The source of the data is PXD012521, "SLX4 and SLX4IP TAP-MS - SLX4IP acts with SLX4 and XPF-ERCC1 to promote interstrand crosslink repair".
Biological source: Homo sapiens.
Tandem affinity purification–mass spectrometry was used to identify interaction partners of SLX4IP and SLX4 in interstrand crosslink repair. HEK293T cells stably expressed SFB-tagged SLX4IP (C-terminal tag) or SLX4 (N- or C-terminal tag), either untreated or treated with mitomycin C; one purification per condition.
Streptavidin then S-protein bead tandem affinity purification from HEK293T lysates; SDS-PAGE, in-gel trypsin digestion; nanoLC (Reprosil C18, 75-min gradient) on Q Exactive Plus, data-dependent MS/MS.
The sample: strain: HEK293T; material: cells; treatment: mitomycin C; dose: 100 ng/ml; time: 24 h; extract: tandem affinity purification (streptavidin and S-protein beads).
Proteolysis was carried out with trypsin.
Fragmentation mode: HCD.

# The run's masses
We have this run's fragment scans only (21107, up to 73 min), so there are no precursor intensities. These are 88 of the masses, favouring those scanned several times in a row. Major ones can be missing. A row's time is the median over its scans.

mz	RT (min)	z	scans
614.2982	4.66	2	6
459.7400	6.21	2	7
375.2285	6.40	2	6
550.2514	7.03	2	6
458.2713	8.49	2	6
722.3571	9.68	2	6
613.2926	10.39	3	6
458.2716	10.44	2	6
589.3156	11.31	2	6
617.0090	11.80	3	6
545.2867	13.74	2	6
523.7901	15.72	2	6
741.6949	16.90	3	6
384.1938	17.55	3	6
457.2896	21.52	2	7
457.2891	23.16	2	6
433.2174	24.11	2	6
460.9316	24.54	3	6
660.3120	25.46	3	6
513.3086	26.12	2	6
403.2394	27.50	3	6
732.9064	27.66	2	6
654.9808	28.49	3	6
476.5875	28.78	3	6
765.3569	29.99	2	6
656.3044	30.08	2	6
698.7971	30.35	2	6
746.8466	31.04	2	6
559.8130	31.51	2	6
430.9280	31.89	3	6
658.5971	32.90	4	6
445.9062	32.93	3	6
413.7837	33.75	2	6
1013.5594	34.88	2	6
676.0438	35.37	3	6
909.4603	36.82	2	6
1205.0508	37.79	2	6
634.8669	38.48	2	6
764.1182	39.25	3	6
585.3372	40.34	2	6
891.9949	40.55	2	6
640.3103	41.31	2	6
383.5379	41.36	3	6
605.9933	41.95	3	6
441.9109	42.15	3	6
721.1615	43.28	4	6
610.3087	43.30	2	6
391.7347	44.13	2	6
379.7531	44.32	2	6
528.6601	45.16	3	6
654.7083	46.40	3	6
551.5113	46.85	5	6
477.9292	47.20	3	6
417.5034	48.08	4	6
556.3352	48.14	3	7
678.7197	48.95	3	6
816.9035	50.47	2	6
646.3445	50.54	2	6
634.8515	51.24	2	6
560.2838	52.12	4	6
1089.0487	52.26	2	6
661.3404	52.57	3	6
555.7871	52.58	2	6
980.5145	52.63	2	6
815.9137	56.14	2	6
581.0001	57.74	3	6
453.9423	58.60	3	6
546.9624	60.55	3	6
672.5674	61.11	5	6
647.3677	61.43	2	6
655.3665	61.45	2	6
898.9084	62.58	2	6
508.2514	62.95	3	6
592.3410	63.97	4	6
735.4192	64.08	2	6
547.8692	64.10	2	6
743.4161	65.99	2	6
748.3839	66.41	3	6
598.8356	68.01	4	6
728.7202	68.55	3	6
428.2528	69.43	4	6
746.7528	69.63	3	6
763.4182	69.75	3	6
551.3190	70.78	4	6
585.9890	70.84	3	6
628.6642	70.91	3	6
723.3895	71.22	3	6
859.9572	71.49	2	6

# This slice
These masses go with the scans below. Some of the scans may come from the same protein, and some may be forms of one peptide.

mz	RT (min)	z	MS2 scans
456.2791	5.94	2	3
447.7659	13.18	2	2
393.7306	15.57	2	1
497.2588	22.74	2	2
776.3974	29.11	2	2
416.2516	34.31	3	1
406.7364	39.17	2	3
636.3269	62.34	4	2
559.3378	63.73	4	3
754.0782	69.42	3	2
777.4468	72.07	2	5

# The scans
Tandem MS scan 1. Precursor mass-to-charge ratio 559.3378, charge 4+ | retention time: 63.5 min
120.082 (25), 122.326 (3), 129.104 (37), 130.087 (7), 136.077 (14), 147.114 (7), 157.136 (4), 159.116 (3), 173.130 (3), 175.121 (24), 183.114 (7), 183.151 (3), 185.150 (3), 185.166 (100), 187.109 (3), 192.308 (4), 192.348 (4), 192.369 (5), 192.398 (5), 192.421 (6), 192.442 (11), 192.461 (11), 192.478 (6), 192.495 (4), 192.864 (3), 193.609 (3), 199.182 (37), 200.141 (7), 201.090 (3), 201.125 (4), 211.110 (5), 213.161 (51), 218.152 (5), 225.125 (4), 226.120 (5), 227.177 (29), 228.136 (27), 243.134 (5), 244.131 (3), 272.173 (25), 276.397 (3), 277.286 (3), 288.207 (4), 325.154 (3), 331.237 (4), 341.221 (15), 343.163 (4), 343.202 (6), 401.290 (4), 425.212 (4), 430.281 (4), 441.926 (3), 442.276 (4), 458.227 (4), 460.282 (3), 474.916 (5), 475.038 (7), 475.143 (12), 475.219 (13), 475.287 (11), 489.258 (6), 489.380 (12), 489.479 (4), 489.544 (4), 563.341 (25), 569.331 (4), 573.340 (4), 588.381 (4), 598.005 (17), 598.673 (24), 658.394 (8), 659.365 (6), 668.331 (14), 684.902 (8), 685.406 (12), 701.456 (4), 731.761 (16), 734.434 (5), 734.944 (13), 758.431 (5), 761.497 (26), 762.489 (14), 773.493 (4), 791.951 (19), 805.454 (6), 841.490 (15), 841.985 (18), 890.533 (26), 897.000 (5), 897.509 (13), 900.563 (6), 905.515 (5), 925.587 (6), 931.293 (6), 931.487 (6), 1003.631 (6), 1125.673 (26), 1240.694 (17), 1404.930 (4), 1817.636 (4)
Interpretation: VLLVQVDVKDPQQALKELAK
ID confidence: 0.99
From: DNA excision repair protein ERCC-1 (ERCC1, P07992)
Ion assignments: 129.104 y1-H2O, 130.087 y1-NH3, 147.114 y1, 185.166 a2, 200.141 y2-H2O, 201.125 y2-NH3, 213.161 b2, 218.152 y2, 331.237 y3, 341.221 internal-LVQ, 343.163 internal-QVD, 343.202 internal-DVK, 442.276 y4-H2O, 458.227 internal-DVKD, 460.282 y4, 563.341 y10(2+), 588.381 y5, 684.902 y12(2+), 685.406 y12(2+)+i, 701.456 y6, 734.434 y13(2+), 758.431 b14-H2O(2+), 791.951 y14(2+), 841.490 y15(2+), 841.985 y15(2+)+i, 897.000 y16-NH3(2+), 900.563 y8, 905.515 y16(2+), 1125.673 y10, 1240.694 y11

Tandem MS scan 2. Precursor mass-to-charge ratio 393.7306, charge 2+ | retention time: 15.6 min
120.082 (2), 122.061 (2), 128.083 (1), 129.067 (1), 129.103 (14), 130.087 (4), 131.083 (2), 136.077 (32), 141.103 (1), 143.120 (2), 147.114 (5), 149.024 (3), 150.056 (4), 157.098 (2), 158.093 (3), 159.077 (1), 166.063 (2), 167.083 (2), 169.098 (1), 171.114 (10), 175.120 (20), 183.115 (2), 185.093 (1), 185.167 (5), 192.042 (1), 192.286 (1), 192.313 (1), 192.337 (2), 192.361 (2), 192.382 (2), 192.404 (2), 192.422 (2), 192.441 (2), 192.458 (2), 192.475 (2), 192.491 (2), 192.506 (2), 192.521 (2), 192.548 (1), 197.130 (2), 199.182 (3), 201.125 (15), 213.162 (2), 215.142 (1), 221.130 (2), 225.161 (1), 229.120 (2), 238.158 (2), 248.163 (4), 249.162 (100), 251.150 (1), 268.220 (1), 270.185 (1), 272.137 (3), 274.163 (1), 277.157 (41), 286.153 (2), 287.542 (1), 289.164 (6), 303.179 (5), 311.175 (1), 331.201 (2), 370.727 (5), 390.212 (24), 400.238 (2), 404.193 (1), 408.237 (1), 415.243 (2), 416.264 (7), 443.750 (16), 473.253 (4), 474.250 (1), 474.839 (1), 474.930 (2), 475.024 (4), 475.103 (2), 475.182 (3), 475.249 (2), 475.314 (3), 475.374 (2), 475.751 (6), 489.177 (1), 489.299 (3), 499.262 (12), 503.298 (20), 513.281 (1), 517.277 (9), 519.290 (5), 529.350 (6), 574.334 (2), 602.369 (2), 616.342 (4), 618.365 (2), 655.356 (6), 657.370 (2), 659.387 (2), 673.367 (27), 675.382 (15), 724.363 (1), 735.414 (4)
Interpretation: LGVDVQR
ID confidence: 0.95
From: Isoform 2 of Cadherin-like and PC-esterase domain-containing protein 1 (CPED1, A4D0V7-2) (or a close relative)
Ion assignments: 143.120 a2, 158.093 y1-NH3, 171.114 b2, 175.120 y1, 270.185 b3, 286.153 y2-NH3, 303.179 y2, 499.262 y4-H2O, 517.277 y4, 616.342 y5, 655.356 y6-H2O, 673.367 y6

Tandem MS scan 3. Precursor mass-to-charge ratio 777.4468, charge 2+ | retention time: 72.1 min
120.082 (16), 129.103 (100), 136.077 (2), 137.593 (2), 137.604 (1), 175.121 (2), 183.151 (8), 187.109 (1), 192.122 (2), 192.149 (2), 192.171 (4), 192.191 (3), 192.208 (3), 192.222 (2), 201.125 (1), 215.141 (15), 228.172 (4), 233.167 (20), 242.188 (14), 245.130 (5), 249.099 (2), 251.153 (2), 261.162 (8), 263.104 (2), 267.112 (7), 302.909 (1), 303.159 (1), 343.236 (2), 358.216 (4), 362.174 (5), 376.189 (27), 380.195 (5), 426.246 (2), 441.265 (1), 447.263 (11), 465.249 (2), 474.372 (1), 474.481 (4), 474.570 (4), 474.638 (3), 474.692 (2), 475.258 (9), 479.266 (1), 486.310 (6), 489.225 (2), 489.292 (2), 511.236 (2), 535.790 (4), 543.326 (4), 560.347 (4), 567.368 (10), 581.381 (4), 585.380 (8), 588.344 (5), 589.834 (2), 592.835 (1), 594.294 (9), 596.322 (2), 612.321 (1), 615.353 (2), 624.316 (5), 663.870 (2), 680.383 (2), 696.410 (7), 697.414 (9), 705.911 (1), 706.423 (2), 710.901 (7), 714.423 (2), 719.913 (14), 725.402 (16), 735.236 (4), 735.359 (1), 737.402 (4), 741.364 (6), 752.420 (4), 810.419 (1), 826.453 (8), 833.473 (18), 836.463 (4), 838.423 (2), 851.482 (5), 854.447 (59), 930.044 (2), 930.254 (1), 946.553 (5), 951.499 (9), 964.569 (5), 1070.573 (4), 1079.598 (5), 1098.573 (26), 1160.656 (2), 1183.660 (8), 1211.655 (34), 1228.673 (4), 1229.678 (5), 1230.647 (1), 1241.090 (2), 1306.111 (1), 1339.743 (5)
Interpretation: LFDVLHEPFLKVP
ID confidence: 0.99
From: DNA excision repair protein ERCC-1 (ERCC1, P07992)
Ion assignments: 120.082 imm F, 215.141 y2, 233.167 a2, 261.162 b2, 343.236 y3, 358.216 internal-PFL, 362.174 internal-FDV, 376.189 b3, 380.195 internal-LHE, 447.263 a4, 465.249 internal-DVLH, 475.258 b4, 479.266 internal-VLHE, 486.310 internal-PFLK, 511.236 internal-HEPF, 560.347 a5, 585.380 internal-PFLKV, 588.344 b5, 710.901 b12-H2O(2+), 719.913 b12(2+), 725.402 b6, 826.453 a7, 854.447 b7, 951.499 b8, 1070.573 a9, 1098.573 b9, 1183.660 a10, 1211.655 b10, 1339.743 b11

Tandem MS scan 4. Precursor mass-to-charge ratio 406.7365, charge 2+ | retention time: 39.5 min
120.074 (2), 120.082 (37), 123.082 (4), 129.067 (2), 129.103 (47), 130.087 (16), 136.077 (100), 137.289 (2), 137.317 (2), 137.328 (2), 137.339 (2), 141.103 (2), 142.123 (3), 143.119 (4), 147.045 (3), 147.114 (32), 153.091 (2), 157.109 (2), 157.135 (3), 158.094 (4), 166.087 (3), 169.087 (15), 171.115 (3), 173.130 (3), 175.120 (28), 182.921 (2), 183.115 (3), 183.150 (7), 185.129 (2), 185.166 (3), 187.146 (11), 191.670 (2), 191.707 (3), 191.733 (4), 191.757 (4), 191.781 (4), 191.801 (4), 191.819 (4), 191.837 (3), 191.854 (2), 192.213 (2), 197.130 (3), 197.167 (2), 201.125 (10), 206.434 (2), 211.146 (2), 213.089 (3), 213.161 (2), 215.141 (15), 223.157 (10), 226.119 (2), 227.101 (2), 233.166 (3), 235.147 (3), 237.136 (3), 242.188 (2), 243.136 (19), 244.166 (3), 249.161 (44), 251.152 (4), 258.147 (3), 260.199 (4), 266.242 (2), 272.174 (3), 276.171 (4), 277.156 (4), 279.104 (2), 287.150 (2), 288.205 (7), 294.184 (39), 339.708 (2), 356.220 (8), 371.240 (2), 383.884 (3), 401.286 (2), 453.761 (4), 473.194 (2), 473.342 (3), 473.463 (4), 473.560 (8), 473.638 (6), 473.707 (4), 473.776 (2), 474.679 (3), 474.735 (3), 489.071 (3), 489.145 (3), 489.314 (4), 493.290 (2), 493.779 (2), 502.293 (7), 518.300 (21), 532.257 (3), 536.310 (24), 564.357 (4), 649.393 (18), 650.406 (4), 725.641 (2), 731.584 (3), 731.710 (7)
Interpretation: unknown

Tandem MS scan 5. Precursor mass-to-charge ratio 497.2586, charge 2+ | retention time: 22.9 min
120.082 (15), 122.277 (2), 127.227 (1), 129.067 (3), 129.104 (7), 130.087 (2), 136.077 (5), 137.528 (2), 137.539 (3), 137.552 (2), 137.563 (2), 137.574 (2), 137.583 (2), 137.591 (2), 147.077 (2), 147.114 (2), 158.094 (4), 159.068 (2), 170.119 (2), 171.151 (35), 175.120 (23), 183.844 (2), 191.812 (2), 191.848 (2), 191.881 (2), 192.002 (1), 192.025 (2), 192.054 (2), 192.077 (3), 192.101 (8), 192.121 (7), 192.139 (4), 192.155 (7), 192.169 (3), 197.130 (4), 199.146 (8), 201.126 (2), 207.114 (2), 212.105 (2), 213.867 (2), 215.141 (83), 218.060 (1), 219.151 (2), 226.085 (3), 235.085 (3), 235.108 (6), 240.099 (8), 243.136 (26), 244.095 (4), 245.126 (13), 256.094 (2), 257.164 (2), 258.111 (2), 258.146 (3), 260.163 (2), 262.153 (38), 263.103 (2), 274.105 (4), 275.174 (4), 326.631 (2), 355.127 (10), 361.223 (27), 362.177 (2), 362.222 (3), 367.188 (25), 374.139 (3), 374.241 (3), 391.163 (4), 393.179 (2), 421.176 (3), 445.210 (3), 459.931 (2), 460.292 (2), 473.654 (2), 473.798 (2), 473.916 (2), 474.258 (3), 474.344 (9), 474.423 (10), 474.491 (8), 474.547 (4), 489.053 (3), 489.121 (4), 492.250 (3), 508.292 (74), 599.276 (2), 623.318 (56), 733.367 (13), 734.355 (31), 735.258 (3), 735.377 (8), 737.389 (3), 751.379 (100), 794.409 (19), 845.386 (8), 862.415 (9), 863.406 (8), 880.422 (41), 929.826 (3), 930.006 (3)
Interpretation: LEQDFVSR
ID confidence: 0.99
From: DNA excision repair protein ERCC-1 (ERCC1, P07992)
Ion assignments: 120.082 imm F, 158.094 y1-NH3, 175.120 y1, 215.141 a2, 235.108 internal-DF-CO, 240.099 internal-EQ-H2O, 243.136 b2, 244.095 internal-QD, 245.126 y2-NH3, 258.111 internal-EQ, 262.153 y2, 263.103 internal-DF, 361.223 y3, 367.188 y6-H2O(2+), 391.163 internal-QDF, 508.292 y4, 623.318 y5, 733.367 y6-H2O, 734.355 y6-NH3, 751.379 y6, 862.415 y7-H2O, 880.422 y7

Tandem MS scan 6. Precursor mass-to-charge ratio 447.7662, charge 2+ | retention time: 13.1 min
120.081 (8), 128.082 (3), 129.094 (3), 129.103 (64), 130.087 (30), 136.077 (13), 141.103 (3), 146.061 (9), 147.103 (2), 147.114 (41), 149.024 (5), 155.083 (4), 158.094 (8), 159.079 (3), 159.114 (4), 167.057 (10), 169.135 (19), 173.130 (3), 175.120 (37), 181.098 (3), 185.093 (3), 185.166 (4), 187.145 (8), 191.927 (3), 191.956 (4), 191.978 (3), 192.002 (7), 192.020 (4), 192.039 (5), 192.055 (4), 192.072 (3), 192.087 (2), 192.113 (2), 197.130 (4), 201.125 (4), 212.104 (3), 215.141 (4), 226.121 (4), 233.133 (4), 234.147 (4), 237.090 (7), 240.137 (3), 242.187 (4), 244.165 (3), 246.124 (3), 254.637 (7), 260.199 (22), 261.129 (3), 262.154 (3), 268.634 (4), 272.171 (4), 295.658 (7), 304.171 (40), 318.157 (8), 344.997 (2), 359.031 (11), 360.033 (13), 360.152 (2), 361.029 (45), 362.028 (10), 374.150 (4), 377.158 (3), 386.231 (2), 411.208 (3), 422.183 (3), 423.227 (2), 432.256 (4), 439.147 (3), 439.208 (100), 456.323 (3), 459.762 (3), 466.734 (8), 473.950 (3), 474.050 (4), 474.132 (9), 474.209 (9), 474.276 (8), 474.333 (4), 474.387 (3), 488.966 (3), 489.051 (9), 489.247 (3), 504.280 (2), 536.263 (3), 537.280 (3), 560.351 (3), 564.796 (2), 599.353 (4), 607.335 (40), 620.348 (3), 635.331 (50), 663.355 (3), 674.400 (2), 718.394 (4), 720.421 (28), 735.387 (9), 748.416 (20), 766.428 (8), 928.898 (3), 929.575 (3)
Interpretation: (pyro)-QRGNPVLK
ID confidence: 0.90
From: DNA excision repair protein ERCC-1 (ERCC1, P07992)
Ion assignments: 129.103 y1-H2O, 130.087 y1-NH3, 147.114 y1, 242.187 y2-H2O, 260.199 y2, 268.634 b5(2+), 422.183 b4-NH3, 439.208 b4, 456.323 y4, 536.263 b5, 607.335 a6, 635.331 b6, 720.421 a7, 748.416 b7

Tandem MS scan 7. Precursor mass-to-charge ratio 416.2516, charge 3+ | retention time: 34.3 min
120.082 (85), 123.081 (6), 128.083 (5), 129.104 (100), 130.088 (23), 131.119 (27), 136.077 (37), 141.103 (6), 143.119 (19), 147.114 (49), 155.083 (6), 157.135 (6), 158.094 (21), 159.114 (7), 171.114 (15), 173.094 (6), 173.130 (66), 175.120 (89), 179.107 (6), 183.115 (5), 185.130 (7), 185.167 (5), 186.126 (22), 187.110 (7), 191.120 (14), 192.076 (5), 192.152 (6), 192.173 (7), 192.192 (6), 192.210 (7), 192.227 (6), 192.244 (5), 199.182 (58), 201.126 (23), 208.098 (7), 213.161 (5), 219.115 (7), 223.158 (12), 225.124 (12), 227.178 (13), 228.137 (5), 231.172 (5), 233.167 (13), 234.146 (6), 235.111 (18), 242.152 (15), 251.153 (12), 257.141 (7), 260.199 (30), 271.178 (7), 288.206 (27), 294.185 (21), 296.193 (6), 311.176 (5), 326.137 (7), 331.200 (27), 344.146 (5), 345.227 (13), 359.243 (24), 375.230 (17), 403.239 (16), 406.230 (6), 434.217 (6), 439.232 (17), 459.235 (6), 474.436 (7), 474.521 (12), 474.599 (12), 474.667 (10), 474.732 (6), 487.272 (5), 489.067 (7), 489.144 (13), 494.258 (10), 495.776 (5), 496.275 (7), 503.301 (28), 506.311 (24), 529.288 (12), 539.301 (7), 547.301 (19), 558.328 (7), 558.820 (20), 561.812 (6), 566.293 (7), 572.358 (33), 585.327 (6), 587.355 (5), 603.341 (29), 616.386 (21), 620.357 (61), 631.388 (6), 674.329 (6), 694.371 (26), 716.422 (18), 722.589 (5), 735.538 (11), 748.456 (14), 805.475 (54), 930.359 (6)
Interpretation: LQSLGKNFALR
ID confidence: 0.99
From: DNA excision repair protein ERCC-1 (ERCC1, P07992)
Ion assignments: 120.082 imm F, 158.094 y1-NH3, 175.120 y1, 225.124 b2-NH3, 242.152 b2, 271.178 y2-NH3, 288.206 y2, 311.176 b3-H2O, 359.243 y3, 403.239 y7(2+), 503.301 y9(2+), 506.311 y4, 558.328 y10-H2O(2+), 558.820 y10-NH3(2+), 620.357 y5, 748.456 y6, 805.475 y7

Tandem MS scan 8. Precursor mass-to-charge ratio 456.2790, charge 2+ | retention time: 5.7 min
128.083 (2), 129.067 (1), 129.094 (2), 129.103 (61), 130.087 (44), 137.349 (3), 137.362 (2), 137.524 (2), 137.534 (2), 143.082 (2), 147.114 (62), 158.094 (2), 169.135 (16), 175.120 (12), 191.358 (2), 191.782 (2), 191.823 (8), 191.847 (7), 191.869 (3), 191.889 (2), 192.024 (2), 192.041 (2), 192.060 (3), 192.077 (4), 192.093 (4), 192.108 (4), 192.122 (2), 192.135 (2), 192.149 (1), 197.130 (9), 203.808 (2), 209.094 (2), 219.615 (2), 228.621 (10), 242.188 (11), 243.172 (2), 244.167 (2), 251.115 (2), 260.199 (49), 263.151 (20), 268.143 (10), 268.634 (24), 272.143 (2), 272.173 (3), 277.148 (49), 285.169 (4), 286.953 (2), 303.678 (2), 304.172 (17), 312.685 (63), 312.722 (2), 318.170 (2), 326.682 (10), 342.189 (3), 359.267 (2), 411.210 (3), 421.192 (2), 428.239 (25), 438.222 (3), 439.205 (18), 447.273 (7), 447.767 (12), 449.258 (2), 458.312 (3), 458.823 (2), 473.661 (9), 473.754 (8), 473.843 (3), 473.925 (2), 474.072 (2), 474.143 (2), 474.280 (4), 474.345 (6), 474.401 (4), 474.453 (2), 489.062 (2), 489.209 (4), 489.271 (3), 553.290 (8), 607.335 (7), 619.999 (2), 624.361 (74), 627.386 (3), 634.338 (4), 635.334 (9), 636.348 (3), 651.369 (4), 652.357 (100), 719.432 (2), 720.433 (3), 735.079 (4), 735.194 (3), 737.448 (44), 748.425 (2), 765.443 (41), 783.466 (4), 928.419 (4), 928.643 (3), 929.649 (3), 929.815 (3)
Compared with scan 6, this peptide measures about 17.03 Da heavier. Shared peaks include scan 6's y1 and y2. Shifted by that mass, divided by the ion's charge: scan 6's b5 to 553.290, b5(2+) to 277.148, b6 to 652.357, b7 to 765.443.
Interpretation: QRGNPVLK
ID confidence: 0.98
From: DNA excision repair protein ERCC-1 (ERCC1, P07992)
Ion assignments: 129.103 y1-H2O, 130.087 y1-NH3, 147.114 y1, 169.135 internal-PV-CO, 197.130 internal-PV, 219.615 b4-H2O(2+), 228.621 b4(2+), 242.188 y2-H2O, 243.172 y2-NH3, 260.199 y2, 268.143 b2-NH3, 268.634 b5-NH3(2+), 277.148 b5(2+), 285.169 b2, 318.170 b6-NH3(2+), 326.682 b6(2+), 342.189 b3, 359.267 y3, 438.222 b4-H2O, 439.205 b4-NH3, 447.273 p-H2O(2+), 447.767 p-NH3(2+), 553.290 b5, 624.361 a6, 627.386 y6, 635.334 b6-NH3, 652.357 b6, 737.448 a7, 765.443 b7

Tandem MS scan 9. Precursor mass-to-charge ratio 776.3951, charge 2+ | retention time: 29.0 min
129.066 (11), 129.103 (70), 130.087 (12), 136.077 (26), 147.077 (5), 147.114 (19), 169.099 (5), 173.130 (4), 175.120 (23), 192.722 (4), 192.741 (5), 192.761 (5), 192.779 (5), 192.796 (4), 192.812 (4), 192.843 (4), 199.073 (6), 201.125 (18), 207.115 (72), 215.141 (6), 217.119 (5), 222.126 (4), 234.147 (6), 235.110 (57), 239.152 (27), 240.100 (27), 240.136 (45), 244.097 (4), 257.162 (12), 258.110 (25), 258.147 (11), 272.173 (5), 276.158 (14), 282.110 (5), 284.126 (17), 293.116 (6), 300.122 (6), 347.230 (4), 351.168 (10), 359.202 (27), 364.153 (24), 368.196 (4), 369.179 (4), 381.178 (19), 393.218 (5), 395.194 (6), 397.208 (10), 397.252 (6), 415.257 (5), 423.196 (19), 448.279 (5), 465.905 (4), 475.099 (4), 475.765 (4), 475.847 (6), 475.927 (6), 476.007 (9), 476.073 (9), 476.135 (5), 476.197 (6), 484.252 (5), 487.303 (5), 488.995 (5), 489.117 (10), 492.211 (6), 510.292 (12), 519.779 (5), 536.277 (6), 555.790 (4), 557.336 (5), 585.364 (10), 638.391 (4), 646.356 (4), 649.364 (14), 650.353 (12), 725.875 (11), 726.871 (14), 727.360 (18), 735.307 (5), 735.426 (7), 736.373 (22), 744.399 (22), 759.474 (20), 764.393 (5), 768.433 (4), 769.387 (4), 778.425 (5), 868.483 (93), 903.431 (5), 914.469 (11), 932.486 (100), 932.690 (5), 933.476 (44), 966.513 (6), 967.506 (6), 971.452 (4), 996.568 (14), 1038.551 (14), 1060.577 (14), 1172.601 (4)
Interpretation: AYEQKPADLLM(ox)EK
ID confidence: 0.99
From: DNA excision repair protein ERCC-1 (ERCC1, P07992)
Ion assignments: 129.103 y1-H2O, 130.087 y1-NH3, 136.077 imm Y, 147.114 y1, 207.115 a2, 235.110 b2, 258.147 y2-H2O, 276.158 y2, 284.126 internal-PAD, 364.153 b3, 423.196 y3, 492.211 b4, 536.277 y4, 585.364 y5-CH4SO, 649.364 y5, 744.399 p-CH4SO(2+), 764.393 y6, 868.483 y8-CH4SO, 903.431 b8, 914.469 y8-H2O, 932.486 y8, 1060.577 y9

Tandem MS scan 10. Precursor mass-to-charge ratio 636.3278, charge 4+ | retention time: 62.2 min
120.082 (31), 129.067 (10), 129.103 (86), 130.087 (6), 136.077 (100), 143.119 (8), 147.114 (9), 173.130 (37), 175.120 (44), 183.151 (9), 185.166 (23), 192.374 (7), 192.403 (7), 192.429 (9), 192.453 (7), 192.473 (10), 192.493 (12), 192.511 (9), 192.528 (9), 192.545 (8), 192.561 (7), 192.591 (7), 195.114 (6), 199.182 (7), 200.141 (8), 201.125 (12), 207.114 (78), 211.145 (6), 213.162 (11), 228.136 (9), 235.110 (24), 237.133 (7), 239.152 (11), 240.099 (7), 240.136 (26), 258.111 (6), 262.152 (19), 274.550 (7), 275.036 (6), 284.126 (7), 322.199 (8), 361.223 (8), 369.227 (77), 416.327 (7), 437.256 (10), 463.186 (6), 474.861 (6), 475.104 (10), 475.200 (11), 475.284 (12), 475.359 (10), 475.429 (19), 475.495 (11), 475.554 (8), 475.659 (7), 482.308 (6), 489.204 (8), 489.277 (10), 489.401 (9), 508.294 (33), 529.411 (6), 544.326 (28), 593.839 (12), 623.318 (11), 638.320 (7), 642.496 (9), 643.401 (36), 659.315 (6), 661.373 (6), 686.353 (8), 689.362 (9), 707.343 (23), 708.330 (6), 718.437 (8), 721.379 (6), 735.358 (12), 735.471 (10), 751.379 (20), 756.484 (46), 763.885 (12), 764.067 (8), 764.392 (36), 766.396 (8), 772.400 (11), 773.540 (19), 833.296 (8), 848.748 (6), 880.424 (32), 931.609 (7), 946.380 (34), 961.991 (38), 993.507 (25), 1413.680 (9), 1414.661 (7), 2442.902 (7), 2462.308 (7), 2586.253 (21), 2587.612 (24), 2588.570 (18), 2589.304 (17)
Against scan 5, the neutral mass is about 1548.78 Da heavier. Shared peaks include scan 5's y1, y2, y3, y4, y5, y6 and y7.
Interpretation: AYEQKPADLLM(diox)EKLEQDFVSR
ID confidence: 0.85
From: DNA excision repair protein ERCC-1 (ERCC1, P07992)
Ion assignments: 120.082 imm F, 136.077 imm Y, 175.120 y1, 207.114 a2, 235.110 b2, 262.152 y2, 284.126 internal-PAD, 361.223 y3, 508.294 y4, 623.318 y5, 707.343 y11(2+), 751.379 y6, 763.885 y12(2+), 880.424 y7, 961.991 y16(2+), 993.507 y8, 1413.680 y11

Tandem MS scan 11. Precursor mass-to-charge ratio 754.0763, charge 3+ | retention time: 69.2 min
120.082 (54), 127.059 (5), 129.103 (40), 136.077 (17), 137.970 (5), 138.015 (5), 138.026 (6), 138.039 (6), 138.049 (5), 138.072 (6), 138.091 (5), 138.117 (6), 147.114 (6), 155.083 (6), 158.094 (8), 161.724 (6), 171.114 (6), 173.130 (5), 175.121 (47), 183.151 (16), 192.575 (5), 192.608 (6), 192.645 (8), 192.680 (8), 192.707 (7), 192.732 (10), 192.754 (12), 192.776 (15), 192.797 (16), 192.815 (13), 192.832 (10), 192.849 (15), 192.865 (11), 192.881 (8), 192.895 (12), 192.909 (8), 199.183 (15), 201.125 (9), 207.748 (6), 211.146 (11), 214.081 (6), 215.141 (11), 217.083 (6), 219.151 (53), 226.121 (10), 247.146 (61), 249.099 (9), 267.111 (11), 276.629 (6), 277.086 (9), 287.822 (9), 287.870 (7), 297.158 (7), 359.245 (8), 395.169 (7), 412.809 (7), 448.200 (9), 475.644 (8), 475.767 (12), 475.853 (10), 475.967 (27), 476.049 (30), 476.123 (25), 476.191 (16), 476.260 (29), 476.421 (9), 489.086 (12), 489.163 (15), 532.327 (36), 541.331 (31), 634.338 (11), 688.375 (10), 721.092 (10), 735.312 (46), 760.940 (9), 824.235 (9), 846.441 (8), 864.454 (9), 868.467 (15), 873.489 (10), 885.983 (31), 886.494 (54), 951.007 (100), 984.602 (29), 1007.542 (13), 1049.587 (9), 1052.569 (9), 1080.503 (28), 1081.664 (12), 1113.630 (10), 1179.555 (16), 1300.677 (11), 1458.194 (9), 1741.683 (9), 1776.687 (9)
Interpretation: FVIPLDEDEVPPGVAKPLFR and a sodium ion in place of a proton (+21.982 Da), position not fixed by the fragments
ID confidence: 0.40
From: DNA excision repair protein ERCC-1 (ERCC1, P07992), if the peptide is right
Ion assignments: 120.082 imm F, 158.094 y1-NH3, 175.121 y1, 219.151 a2, 247.146 b2, 532.327 y4, 541.331 y10(2+), 634.338 y17(3+), 951.007 y17(2+), 984.602 y9, 1007.542 y18(2+), 1080.503 b9, 1081.664 y10, 1179.555 b10

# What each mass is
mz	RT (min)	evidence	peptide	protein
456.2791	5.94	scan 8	QRGNPVLK	ERCC1
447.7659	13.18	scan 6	(pyro)-QRGNPVLK	ERCC1
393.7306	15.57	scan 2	LGVDVQR	CPED1 (or a close relative)
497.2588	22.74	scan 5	LEQDFVSR	ERCC1
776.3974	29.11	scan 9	AYEQKPADLLM(ox)EK	ERCC1
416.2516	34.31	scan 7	LQSLGKNFALR	ERCC1
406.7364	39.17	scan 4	unknown	-
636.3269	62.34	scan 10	AYEQKPADLLM(diox)EKLEQDFVSR	ERCC1
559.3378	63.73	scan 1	VLLVQVDVKDPQQALKELAK	ERCC1
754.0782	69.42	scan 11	FVIPLDEDEVPPGVAKPLFR with a sodium ion in place of a proton (+21.982 Da) (unlocalised) (only a guess)	ERCC1, if the peptide is right
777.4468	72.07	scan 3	LFDVLHEPFLKVP	ERCC1

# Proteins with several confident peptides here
- Scans 1, 3, 5, 6, 7, 8, 9 and 10: 7 peptides of DNA excision repair protein ERCC-1 (ERCC1, P07992). These scans cover residues 107-114, 157-187, 214-234 and 285-297 of its 297 residues. Scan 11 may belong here too.